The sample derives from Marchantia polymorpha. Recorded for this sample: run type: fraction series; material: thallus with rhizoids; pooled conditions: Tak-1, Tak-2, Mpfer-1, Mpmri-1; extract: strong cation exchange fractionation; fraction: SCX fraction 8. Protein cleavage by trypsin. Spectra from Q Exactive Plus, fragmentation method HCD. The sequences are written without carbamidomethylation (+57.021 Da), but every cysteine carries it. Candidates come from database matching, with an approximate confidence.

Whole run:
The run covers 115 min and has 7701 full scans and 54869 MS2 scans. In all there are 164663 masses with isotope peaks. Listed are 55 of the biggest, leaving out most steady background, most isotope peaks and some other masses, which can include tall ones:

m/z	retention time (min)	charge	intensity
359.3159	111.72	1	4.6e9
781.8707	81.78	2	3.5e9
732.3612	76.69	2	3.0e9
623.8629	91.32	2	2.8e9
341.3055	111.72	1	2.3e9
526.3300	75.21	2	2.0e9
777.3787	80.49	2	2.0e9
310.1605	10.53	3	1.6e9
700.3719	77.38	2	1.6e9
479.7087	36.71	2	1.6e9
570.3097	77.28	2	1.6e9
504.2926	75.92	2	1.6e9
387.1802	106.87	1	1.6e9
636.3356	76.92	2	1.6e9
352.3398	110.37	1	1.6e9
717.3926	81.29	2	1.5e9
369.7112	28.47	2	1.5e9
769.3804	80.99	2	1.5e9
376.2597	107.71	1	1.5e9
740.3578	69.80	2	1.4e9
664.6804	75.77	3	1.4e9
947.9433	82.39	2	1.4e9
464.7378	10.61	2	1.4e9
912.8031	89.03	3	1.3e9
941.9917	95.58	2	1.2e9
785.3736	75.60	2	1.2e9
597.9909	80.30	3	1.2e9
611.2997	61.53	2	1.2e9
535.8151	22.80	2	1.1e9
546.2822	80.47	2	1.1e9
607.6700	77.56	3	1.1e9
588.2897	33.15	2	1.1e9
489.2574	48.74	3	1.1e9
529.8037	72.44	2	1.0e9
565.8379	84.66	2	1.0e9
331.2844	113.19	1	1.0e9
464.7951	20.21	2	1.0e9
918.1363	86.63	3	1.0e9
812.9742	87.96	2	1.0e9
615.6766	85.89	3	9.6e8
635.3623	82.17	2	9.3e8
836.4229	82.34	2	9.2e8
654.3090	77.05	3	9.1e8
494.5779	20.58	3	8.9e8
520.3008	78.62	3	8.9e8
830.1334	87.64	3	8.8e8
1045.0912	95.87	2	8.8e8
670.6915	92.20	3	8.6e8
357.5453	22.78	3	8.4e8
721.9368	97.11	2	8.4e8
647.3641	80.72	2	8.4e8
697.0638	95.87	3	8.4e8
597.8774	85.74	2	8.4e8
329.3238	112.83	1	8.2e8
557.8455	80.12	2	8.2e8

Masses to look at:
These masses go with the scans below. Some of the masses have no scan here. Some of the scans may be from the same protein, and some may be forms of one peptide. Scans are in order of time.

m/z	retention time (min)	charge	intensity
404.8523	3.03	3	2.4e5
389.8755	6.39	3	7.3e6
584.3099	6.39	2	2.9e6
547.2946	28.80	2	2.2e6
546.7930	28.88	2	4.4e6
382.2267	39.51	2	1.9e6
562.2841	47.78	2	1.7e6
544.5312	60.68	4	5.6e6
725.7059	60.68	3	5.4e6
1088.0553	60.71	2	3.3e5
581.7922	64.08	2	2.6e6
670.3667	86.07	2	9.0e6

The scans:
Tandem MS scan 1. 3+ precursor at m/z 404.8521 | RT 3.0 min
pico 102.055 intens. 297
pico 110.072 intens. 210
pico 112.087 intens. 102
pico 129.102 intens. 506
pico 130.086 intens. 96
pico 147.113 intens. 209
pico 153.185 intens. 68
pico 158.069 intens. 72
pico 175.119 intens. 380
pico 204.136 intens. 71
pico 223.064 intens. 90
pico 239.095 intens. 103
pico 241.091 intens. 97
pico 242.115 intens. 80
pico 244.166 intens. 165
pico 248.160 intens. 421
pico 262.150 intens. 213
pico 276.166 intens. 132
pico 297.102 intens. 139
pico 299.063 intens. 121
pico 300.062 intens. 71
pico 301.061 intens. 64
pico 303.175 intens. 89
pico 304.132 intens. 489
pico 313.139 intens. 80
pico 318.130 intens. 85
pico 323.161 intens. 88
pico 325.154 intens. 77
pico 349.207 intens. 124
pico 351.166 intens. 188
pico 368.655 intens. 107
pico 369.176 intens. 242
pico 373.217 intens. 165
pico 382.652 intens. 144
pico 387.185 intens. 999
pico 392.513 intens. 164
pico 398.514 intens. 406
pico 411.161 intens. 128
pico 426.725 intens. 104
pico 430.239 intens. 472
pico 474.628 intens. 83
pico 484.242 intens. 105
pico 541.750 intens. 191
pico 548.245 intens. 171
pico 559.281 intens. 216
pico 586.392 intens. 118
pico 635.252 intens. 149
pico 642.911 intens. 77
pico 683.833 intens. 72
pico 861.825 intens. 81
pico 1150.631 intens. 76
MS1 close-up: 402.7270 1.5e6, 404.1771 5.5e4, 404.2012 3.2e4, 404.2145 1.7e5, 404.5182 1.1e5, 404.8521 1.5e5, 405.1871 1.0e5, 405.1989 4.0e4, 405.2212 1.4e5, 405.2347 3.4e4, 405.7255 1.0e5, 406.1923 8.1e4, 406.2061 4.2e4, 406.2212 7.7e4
Putative peptide: EDDRHEGPTR isolated at M+1
Est. probability: 99%
Source protein: Anaphase-promoting complex subunit 4 WD40 domain-containing protein (AXG93_3083s1120, A0A176VTW1)
Ion assignments: a1 = 102.06 | imm H = 110.07 | imm R-NH3 = 112.09 | y1 = 175.12 | y2 = 276.17 | b5-H2O²⁺ = 318.13 | y8³⁺ = 323.16 | y3 = 373.22 | b6-H2O²⁺ = 382.65 | precursor-H2O³⁺ = 398.51 | b7-H2O²⁺ = 411.16 | y7²⁺ = 426.73 | y4 = 430.24 | y8²⁺ = 484.24 | y9²⁺ = 541.75 | y5 = 559.28 | b5-H2O = 635.25

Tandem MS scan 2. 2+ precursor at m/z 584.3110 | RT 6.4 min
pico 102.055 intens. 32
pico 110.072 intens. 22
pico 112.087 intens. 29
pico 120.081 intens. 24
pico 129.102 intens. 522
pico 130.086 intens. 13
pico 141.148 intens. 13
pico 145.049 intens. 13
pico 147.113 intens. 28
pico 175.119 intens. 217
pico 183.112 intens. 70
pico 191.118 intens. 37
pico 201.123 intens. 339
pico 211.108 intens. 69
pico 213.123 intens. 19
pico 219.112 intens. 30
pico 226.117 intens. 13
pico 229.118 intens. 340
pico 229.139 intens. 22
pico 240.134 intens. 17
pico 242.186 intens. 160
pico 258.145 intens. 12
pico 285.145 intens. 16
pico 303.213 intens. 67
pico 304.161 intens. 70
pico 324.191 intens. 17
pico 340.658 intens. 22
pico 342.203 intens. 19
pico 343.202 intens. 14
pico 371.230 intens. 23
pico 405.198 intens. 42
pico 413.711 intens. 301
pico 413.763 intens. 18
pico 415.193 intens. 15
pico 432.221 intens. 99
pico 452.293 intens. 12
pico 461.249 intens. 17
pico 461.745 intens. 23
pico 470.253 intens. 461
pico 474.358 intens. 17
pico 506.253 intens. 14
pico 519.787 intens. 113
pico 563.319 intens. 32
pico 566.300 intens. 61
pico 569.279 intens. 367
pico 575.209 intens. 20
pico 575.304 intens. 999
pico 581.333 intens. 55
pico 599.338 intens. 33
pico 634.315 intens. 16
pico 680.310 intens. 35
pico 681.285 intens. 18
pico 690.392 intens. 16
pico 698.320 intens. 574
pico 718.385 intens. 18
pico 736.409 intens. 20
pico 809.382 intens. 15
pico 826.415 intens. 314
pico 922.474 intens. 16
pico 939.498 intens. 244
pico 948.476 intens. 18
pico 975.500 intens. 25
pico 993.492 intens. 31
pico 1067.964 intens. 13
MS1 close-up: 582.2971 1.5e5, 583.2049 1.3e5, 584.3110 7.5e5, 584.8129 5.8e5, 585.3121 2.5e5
Putative peptide: EVLKEHQER
Est. probability: 99%
Source protein: Translation initiation factor eIF2B subunit epsilon (Mp_6g16030, A0AAF6BSK2)
Ion assignments: a1 = 102.06 | imm H = 110.07 | imm R-NH3 = 112.09 | y1 = 175.12 | a2 = 201.12 | b2-H2O = 211.11 | b2 = 229.12 | internal KE-H2O = 240.13 | internal LK = 242.19 | internal KE = 258.15 | y4²⁺ = 285.15 | y2 = 304.16 | b3-H2O = 324.19 | y5-H2O²⁺ = 340.66 | b3 = 342.20 | internal LKE = 371.23 | y6-NH3²⁺ = 405.20 | y6²⁺ = 413.71 | y3-NH3 = 415.19 | y3 = 432.22 | y7-H2O²⁺ = 461.25 | y7-NH3²⁺ = 461.75 | y7²⁺ = 470.25 | y8²⁺ = 519.79 | y4 = 569.28 | precursor-H2O²⁺ = 575.30 | b5-H2O = 581.33 | b5 = 599.34 | y5-H2O = 680.31 | y5 = 698.32 | b6-H2O = 718.39 | y6-NH3 = 809.38 | y6 = 826.42 | y7-NH3 = 922.47 | y7 = 939.50 | b8 = 993.49

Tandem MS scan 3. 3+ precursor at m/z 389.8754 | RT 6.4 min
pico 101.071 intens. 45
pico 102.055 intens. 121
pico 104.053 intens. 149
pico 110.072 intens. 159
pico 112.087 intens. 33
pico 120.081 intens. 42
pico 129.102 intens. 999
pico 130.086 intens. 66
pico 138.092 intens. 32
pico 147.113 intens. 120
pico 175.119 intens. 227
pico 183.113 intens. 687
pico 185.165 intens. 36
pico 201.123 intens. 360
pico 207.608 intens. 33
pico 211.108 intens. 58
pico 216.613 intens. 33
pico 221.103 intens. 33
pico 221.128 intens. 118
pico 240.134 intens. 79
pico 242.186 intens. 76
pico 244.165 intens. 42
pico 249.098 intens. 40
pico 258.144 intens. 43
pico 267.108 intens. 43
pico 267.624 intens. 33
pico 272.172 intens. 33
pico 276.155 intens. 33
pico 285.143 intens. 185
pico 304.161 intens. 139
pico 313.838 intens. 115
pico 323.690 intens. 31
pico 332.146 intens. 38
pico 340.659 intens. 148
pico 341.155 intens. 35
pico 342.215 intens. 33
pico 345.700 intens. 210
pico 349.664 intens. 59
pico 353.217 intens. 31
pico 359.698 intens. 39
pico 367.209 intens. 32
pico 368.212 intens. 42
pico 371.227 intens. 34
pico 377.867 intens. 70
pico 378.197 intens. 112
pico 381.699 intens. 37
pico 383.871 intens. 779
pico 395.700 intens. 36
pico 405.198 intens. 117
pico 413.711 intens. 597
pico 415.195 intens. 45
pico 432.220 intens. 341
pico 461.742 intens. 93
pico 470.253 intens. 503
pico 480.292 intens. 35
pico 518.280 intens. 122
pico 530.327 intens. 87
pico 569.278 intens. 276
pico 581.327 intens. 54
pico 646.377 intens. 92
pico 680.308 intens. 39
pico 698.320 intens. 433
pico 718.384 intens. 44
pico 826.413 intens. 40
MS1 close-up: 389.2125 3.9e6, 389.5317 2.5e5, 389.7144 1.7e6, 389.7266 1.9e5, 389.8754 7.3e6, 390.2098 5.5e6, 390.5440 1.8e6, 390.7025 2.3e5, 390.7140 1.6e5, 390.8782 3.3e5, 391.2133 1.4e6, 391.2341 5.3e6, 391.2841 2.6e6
Same neutral mass as scan 2, at another charge and at about the same time. Shared peaks include scan 2's y2, y3, y4, y4²⁺, y5, y6, y6²⁺ and y7²⁺.
Putative peptide: EVLKEHQER
Est. probability: 99%
Source protein: Translation initiation factor eIF2B subunit epsilon (Mp_6g16030, A0AAF6BSK2)
Ion assignments: imm Q = 101.07 | a1 = 102.06 | imm H = 110.07 | imm R-NH3 = 112.09 | y1 = 175.12 | a2 = 201.12 | y3-H2O²⁺ = 207.61 | b2-H2O = 211.11 | y3²⁺ = 216.61 | internal KE-H2O = 240.13 | internal LK = 242.19 | internal EH-H2O = 249.10 | internal KE = 258.14 | internal EH = 267.11 | y4²⁺ = 285.14 | y2 = 304.16 | y7³⁺ = 313.84 | y5-H2O²⁺ = 340.66 | y5²⁺ = 349.66 | internal LKE-H2O = 353.22 | b6-H2O²⁺ = 359.70 | internal LKE = 371.23 | precursor-H2O³⁺ = 383.87 | y6-NH3²⁺ = 405.20 | y6²⁺ = 413.71 | y3-NH3 = 415.20 | y3 = 432.22 | y7-NH3²⁺ = 461.74 | y7²⁺ = 470.25 | y4 = 569.28 | b5-H2O = 581.33 | y5-H2O = 680.31 | y5 = 698.32 | b6-H2O = 718.38 | y6 = 826.41

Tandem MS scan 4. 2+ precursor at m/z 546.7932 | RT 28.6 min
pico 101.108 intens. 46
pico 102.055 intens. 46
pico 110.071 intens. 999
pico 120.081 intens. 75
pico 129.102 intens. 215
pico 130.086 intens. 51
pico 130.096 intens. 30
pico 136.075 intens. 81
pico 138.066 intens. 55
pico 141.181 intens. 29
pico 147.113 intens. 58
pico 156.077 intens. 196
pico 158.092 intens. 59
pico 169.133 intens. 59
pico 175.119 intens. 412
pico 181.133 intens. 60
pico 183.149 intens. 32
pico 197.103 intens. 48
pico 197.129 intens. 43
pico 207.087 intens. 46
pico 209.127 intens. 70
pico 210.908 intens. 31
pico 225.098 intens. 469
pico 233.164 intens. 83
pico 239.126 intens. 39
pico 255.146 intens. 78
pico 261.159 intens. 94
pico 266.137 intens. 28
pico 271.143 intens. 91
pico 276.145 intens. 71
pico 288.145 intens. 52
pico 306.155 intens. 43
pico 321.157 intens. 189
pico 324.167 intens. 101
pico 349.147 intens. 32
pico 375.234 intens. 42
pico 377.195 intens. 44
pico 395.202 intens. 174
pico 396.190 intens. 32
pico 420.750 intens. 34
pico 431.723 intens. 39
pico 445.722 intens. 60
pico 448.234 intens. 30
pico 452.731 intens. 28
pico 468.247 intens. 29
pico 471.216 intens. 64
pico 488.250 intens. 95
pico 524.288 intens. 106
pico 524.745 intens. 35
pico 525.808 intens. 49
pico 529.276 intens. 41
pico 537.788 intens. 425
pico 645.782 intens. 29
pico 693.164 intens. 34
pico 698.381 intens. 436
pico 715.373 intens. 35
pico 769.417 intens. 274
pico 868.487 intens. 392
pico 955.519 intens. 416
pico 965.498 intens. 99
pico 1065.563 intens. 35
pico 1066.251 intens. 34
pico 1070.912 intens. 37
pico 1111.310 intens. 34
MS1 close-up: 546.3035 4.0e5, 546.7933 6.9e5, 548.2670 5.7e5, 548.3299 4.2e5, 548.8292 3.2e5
Putative peptide: HSVAPIPSER
Est. probability: 99%
Source protein: Translation initiation factor eIF2B subunit epsilon (Mp_6g16030, A0AAF6BSK2)
Ion assignments: imm E = 102.06 | imm H = 110.07 | y1-NH3 = 158.09 | y1 = 175.12 | a2 = 197.10 | b2-H2O = 207.09 | b2 = 225.10 | b3-H2O = 306.16 | b3 = 324.17 | b4-H2O = 377.20 | b4 = 395.20 | y4-NH3 = 471.22 | y4 = 488.25 | precursor-H2O²⁺ = 537.79 | y6 = 698.38 | y7 = 769.42 | y8 = 868.49 | y9 = 955.52

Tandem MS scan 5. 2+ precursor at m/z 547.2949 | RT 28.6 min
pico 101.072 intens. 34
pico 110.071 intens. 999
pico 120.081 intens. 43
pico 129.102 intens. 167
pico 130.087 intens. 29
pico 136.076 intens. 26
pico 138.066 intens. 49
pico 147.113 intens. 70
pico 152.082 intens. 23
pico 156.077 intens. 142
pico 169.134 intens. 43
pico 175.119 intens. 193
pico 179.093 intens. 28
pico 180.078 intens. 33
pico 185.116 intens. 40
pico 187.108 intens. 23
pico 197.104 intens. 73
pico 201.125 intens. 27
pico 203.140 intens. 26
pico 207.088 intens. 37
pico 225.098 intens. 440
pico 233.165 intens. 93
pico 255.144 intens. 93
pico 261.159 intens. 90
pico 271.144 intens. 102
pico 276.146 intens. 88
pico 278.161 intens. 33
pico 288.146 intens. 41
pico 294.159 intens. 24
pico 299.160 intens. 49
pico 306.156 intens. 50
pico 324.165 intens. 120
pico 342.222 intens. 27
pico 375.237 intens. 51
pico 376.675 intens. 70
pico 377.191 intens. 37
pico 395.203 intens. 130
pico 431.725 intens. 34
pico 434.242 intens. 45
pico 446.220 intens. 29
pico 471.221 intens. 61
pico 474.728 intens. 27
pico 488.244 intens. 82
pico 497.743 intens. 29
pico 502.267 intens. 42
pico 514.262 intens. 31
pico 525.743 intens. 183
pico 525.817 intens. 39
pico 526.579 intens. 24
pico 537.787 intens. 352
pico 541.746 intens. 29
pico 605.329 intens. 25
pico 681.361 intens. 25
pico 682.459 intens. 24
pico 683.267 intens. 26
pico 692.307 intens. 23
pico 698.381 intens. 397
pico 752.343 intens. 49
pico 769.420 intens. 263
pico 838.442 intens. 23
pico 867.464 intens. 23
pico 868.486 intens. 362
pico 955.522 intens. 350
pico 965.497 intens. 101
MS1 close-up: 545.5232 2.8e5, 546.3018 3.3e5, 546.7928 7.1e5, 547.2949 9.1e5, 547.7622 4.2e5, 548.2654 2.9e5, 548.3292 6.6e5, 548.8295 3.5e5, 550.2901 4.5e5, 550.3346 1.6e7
Putative peptide: HSVAPIPSER isolated at M+1
Est. probability: 99%
Source protein: Translation initiation factor eIF2B subunit epsilon (Mp_6g16030, A0AAF6BSK2)
Ion assignments: imm H = 110.07 | y1 = 175.12 | internal SV = 187.11 | a2 = 197.10 | b2-H2O = 207.09 | b2 = 225.10 | b3-H2O = 306.16 | b3 = 324.17 | b4-H2O = 377.19 | b4 = 395.20 | y4-NH3 = 471.22 | y4 = 488.24 | precursor-H2O²⁺ = 537.79 | y6-NH3 = 681.36 | y6 = 698.38 | y7 = 769.42 | y8 = 868.49 | y9 = 955.52

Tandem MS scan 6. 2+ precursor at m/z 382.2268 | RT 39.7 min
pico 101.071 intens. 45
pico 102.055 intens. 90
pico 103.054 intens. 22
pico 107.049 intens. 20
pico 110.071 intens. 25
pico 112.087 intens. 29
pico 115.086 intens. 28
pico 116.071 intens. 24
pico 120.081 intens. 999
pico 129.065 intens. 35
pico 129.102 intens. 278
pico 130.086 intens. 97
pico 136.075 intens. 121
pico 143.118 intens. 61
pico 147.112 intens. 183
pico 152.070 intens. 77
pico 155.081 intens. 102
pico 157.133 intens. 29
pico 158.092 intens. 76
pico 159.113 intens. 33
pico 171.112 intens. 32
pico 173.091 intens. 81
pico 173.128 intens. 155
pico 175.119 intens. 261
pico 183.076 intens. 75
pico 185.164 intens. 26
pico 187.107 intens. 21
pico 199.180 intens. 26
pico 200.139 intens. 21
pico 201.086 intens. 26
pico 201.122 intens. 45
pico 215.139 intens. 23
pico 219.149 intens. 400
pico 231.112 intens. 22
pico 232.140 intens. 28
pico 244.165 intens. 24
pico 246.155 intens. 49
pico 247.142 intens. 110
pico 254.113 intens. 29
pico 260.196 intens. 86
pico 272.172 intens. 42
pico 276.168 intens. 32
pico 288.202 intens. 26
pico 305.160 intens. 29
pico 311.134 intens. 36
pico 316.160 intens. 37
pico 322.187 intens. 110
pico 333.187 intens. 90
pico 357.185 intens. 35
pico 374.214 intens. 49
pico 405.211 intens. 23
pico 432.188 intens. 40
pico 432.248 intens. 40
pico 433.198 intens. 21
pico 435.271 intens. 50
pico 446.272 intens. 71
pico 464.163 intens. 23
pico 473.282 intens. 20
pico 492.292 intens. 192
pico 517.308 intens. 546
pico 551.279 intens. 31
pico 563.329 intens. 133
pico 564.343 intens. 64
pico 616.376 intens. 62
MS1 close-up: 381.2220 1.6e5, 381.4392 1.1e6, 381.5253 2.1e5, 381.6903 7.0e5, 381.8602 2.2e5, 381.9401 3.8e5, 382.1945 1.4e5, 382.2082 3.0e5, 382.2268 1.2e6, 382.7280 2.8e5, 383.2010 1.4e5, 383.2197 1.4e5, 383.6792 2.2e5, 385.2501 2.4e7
Putative peptide: FVAIGTR
Est. probability: 98%
Source protein: Anaphase-promoting complex subunit 4 WD40 domain-containing protein (AXG93_3083s1120, A0A176VTW1)
Ion assignments: imm R-NH3 = 112.09 | imm F = 120.08 | internal VA-CO = 143.12 | y1-NH3 = 158.09 | internal VA = 171.11 | y1 = 175.12 | a2 = 219.15 | b2 = 247.14 | y2 = 276.17 | y3-NH3 = 316.16 | y3 = 333.19 | y4 = 446.27 | y5 = 517.31 | y6 = 616.38

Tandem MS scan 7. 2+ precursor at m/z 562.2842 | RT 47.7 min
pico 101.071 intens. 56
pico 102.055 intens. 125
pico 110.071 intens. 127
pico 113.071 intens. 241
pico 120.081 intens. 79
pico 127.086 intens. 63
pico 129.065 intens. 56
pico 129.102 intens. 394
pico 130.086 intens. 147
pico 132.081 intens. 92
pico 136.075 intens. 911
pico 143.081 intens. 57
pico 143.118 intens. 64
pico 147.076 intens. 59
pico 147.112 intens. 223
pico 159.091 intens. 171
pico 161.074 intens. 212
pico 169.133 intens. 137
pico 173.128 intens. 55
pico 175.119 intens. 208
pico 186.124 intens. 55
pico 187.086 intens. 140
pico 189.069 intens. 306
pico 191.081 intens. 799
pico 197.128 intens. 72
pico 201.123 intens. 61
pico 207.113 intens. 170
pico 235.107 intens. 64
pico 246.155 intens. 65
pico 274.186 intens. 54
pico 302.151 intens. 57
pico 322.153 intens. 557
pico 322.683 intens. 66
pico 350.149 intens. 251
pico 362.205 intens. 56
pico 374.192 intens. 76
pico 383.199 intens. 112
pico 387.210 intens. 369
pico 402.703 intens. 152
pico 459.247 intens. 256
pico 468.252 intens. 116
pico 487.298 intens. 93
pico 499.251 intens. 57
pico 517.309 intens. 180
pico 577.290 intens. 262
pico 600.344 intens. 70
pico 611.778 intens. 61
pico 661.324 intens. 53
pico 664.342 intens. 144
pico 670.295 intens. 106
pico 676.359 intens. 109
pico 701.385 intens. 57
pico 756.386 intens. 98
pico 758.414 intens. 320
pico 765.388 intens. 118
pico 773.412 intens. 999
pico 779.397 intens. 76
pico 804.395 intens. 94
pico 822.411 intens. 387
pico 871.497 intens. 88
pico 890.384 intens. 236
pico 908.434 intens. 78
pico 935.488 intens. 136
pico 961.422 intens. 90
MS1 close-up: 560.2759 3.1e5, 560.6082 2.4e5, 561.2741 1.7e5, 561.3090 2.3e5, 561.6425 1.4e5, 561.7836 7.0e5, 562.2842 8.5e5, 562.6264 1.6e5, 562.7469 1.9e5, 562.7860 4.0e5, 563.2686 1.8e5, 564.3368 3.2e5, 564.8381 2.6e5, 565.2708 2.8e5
Putative peptide: GMLGTM(ox)GTIAR
Est. probability: 99%
Source protein: Uncoupling protein (AXG93_154s1840, A0A176VIK5)
Ion assignments: a2 = 161.07 | y1 = 175.12 | b2 = 189.07 | y2 = 246.16 | b3 = 302.15 | y7-H2O²⁺ = 374.19 | y7²⁺ = 383.20 | y8-H2O²⁺ = 402.70 | y9-H2O²⁺ = 459.25 | y9²⁺ = 468.25 | y5 = 517.31 | y6-CH4SO = 600.34 | y6 = 664.34 | y8-CH4SO = 758.41 | y7 = 765.39 | y8-H2O = 804.40 | y8 = 822.41 | y9-CH4SO = 871.50 | y9 = 935.49

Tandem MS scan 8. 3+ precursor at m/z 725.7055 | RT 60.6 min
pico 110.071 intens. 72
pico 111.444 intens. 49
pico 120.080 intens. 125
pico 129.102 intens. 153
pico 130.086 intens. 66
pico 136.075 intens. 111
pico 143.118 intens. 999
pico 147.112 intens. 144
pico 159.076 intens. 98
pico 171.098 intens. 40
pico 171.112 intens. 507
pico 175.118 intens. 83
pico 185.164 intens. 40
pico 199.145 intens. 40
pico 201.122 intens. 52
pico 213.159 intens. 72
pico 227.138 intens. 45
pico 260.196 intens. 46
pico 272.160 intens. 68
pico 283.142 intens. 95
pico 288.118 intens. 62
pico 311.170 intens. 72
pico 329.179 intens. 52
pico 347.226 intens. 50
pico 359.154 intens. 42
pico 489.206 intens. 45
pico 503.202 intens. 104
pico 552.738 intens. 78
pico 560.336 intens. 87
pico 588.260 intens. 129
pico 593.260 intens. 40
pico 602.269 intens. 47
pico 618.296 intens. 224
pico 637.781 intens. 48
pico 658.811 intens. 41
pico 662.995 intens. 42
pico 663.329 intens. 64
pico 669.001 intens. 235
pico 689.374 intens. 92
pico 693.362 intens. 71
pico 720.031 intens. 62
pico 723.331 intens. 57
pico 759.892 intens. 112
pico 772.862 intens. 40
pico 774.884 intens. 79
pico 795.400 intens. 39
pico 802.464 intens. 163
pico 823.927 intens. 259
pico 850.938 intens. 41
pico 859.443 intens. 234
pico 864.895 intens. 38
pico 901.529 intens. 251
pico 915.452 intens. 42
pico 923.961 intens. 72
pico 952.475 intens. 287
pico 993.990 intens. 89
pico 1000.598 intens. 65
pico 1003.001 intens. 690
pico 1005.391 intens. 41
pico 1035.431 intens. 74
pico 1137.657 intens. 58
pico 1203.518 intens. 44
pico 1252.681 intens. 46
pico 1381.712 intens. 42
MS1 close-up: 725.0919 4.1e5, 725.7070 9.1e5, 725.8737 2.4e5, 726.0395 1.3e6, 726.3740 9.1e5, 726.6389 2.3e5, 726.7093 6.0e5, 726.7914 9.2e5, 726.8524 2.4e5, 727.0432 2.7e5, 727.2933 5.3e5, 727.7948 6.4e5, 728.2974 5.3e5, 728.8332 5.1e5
Putative peptide: AVTGEAGAHEDHVVLEVNSLK
Est. probability: 99%
Source protein: Translation initiation factor eIF2B subunit epsilon (Mp_6g16030, A0AAF6BSK2)
Ion assignments: imm H = 110.07 | y1-H2O = 129.10 | y1-NH3 = 130.09 | a2 = 143.12 | y1 = 147.11 | internal TG = 159.08 | b2 = 171.11 | internal VL-CO = 185.16 | internal VV = 199.15 | internal VT = 201.12 | internal VL = 213.16 | y2 = 260.20 | b3 = 272.16 | internal TGE = 288.12 | b4-H2O = 311.17 | b4 = 329.18 | y3 = 347.23 | internal TGEA = 359.15 | y5 = 560.34 | b12²⁺ = 588.26 | b13²⁺ = 637.78 | y19³⁺ = 669.00 | y6 = 689.37 | precursor-NH3³⁺ = 720.03 | y13²⁺ = 759.89 | y14²⁺ = 795.40 | y7 = 802.46 | y15²⁺ = 823.93 | y16-NH3²⁺ = 850.94 | y16²⁺ = 859.44 | y8 = 901.53 | y17-NH3²⁺ = 915.45 | y17²⁺ = 923.96 | y18²⁺ = 952.48 | y19-H2O²⁺ = 993.99 | y9 = 1000.60 | y19²⁺ = 1003.00 | y10 = 1137.66 | y11 = 1252.68 | y12 = 1381.71

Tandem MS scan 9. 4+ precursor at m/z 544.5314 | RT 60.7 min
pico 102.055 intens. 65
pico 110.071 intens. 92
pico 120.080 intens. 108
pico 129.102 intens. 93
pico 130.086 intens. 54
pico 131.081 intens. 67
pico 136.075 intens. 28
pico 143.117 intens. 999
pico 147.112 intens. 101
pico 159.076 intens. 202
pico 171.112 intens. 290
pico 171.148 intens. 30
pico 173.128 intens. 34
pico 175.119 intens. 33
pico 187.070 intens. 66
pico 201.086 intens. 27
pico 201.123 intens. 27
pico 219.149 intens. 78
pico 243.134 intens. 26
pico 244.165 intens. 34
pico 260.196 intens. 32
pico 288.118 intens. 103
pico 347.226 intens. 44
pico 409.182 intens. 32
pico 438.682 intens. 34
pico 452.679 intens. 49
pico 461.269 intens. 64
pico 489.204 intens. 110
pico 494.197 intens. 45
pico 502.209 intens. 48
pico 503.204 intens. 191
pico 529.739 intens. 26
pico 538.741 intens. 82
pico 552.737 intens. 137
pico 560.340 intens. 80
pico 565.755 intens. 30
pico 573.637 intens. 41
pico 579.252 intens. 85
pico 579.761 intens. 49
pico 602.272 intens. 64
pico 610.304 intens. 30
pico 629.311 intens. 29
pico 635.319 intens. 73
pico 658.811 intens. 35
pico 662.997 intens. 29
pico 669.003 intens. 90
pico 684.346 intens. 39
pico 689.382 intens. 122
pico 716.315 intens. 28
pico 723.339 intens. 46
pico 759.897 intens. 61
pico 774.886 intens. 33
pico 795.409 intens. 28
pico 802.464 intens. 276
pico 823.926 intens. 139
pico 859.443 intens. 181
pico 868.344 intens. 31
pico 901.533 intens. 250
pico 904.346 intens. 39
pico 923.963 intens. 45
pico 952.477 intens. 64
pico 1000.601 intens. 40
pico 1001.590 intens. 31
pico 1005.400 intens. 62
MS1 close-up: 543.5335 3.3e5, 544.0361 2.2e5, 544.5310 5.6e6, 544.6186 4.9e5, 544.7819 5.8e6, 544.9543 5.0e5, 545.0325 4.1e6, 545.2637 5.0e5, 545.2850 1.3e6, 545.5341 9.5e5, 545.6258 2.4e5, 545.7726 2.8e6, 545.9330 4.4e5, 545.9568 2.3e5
The same neutral mass as scan 8, in a different charge state and at about the same time. Recurring here: that scan's y9, y13²⁺, y14²⁺, y15²⁺, y16²⁺, y17²⁺, y18²⁺ and y19³⁺.
Putative peptide: AVTGEAGAHEDHVVLEVNSLK
Est. probability: 99%
Source protein: Translation initiation factor eIF2B subunit epsilon (Mp_6g16030, A0AAF6BSK2)
Ion assignments: imm E = 102.06 | imm H = 110.07 | y1-H2O = 129.10 | y1-NH3 = 130.09 | internal TG-CO = 131.08 | a2 = 143.12 | y1 = 147.11 | internal TG = 159.08 | b2 = 171.11 | internal VT-CO = 173.13 | internal GE = 187.07 | internal EA = 201.09 | internal VT = 201.12 | internal LE = 243.13 | a3 = 244.17 | y2 = 260.20 | internal TGE = 288.12 | y3 = 347.23 | y4 = 461.27 | y5 = 560.34 | b12-H2O²⁺ = 579.25 | y18³⁺ = 635.32 | y19³⁺ = 669.00 | y6 = 689.38 | y13²⁺ = 759.90 | y14²⁺ = 795.41 | y7 = 802.46 | y15²⁺ = 823.93 | y16²⁺ = 859.44 | y8 = 901.53 | y17²⁺ = 923.96 | y18²⁺ = 952.48 | y9 = 1000.60

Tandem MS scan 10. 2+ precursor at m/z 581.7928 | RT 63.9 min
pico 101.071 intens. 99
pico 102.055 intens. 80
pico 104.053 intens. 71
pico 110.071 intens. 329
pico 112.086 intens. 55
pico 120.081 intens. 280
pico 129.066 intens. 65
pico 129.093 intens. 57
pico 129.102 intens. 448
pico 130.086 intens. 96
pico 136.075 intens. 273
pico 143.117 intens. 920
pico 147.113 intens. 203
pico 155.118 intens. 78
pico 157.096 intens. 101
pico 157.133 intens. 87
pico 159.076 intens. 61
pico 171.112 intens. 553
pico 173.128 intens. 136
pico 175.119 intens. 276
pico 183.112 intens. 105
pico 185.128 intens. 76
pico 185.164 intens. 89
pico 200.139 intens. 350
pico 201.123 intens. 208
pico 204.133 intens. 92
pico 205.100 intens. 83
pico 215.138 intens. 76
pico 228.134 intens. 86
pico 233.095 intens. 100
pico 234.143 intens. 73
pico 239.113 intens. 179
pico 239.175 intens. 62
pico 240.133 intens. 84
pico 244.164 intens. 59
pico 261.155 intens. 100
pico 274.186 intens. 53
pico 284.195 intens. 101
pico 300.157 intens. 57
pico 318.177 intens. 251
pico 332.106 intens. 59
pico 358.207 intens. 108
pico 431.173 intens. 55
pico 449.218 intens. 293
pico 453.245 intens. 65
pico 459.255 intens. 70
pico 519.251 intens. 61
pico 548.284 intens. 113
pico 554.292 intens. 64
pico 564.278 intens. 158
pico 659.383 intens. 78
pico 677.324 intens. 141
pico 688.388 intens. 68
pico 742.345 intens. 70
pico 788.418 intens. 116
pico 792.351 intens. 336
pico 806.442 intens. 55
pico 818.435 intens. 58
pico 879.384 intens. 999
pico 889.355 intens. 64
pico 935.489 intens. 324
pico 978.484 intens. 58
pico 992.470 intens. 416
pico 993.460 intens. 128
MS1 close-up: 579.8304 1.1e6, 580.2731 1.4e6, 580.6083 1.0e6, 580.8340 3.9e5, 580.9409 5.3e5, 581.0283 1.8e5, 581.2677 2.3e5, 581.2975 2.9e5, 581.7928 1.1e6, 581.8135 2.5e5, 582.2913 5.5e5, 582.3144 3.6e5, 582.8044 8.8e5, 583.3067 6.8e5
Putative peptide: GLLSDEVMGNK
Est. probability: 99%
Source protein: Translation initiation factor eIF2B subunit epsilon (Mp_6g16030, A0AAF6BSK2)
Ion assignments: imm E = 102.06 | imm M = 104.05 | y1-H2O = 129.10 | y1-NH3 = 130.09 | a2 = 143.12 | y1 = 147.11 | b2 = 171.11 | internal LS-CO = 173.13 | internal LS-H2O = 183.11 | internal LS = 201.12 | y2 = 261.16 | b3 = 284.20 | y3 = 318.18 | internal SDE = 332.11 | internal SDEV = 431.17 | y4 = 449.22 | y5 = 548.28 | y6 = 677.32 | y7 = 792.35 | y8 = 879.38 | y9 = 992.47

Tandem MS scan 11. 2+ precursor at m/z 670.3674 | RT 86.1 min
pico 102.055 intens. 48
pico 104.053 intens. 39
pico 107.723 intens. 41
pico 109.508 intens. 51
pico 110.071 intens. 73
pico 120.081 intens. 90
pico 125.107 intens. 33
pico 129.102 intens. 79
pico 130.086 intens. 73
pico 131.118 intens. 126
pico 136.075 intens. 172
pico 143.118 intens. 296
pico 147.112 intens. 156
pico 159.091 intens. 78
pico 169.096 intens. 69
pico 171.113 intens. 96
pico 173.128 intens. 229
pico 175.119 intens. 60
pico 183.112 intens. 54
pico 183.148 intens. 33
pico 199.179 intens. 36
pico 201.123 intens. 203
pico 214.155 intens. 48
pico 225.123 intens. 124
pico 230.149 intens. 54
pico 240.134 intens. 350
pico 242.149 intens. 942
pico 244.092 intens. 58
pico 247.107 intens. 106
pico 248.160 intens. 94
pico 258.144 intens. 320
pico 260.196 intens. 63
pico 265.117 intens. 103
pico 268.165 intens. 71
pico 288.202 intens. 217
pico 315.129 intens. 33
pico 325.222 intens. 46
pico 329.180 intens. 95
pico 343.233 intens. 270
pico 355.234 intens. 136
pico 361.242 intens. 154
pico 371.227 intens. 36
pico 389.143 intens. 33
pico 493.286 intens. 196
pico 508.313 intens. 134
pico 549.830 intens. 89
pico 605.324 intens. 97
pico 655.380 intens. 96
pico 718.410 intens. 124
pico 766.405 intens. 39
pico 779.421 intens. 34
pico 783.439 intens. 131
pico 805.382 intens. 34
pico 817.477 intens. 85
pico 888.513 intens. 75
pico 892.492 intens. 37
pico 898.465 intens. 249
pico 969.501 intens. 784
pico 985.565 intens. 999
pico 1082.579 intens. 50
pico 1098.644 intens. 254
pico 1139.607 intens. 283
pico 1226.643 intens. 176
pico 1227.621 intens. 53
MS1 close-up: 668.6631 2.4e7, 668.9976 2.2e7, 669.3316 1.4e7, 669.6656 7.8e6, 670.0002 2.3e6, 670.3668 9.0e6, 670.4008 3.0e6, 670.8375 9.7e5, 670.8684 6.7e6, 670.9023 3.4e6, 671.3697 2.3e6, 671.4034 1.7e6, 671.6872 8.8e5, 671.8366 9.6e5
Putative peptide: LSGIADQFFTIK
Est. probability: 99%
Source protein: Uncharacterized protein (AXG93_4368s1110, A0A176VZJ3)
Ion assignments: imm F = 120.08 | y1-H2O = 129.10 | y1-NH3 = 130.09 | internal GI-CO = 143.12 | y1 = 147.11 | internal GI = 171.11 | a2 = 173.13 | b2-H2O = 183.11 | b2 = 201.12 | a3 = 230.15 | b3-H2O = 240.13 | internal DQ = 244.09 | b3 = 258.14 | y2 = 260.20 | internal ADQ = 315.13 | internal SGIA = 329.18 | y3-H2O = 343.23 | y3 = 361.24 | b4 = 371.23 | y4 = 508.31 | y5 = 655.38 | y6-NH3 = 766.41 | y6 = 783.44 | y7 = 898.47 | y8 = 969.50 | y9 = 1082.58 | y10 = 1139.61 | y11 = 1226.64
Likely also present: LQLPAVITTDLR, 2+, precursor 670.40. Ions: y1 = 175.12 | b2 = 242.15 | y2 = 288.20 | b3 = 355.23 | y5 = 605.32 | y6 = 718.41 | y7 = 817.48 | y8 = 888.51 | y9 = 985.57 | y10 = 1098.64

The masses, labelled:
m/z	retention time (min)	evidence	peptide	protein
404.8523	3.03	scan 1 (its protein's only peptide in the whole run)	EDDRHEGPTR isolated at M+1	Anaphase-promoting complex subunit 4 WD40 domain-containing protein (A0A176VTW1) (rests on one peptide)
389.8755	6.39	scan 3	EVLKEHQER	Translation initiation factor eIF2B subunit epsilon (A0AAF6BSK2)
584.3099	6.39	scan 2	EVLKEHQER	Translation initiation factor eIF2B subunit epsilon (A0AAF6BSK2)
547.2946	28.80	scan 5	HSVAPIPSER isolated at M+1	Translation initiation factor eIF2B subunit epsilon (A0AAF6BSK2)
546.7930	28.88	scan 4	HSVAPIPSER	Translation initiation factor eIF2B subunit epsilon (A0AAF6BSK2)
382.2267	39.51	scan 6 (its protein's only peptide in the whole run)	FVAIGTR	Anaphase-promoting complex subunit 4 WD40 domain-containing protein (A0A176VTW1) (rests on one peptide)
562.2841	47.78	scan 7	GMLGTM(ox)GTIAR	Uncoupling protein (A0A176VIK5)
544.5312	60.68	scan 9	AVTGEAGAHEDHVVLEVNSLK	Translation initiation factor eIF2B subunit epsilon (A0AAF6BSK2)
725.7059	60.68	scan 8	AVTGEAGAHEDHVVLEVNSLK	Translation initiation factor eIF2B subunit epsilon (A0AAF6BSK2)
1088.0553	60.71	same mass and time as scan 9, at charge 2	AVTGEAGAHEDHVVLEVNSLK	Translation initiation factor eIF2B subunit epsilon (A0AAF6BSK2)
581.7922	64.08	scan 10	GLLSDEVMGNK	Translation initiation factor eIF2B subunit epsilon (A0AAF6BSK2)
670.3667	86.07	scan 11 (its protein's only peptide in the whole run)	LSGIADQFFTIK	Uncharacterized protein (A0A176VZJ3) (rests on one peptide)

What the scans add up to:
- Scans 1 and 6: 2 peptides of Anaphase-promoting complex subunit 4 WD40 domain-containing protein (AXG93_3083s1120, A0A176VTW1). These scans cover residues 241-247 and 366-375 of its 524 residues.
- Scans 2, 3, 4, 5, 8, 9 and 10: 4 peptides of Translation initiation factor eIF2B subunit epsilon (Mp_6g16030, A0AAF6BSK2). These scans cover residues 140-148, 266-276, 518-527 and 585-605 of its 745 residues.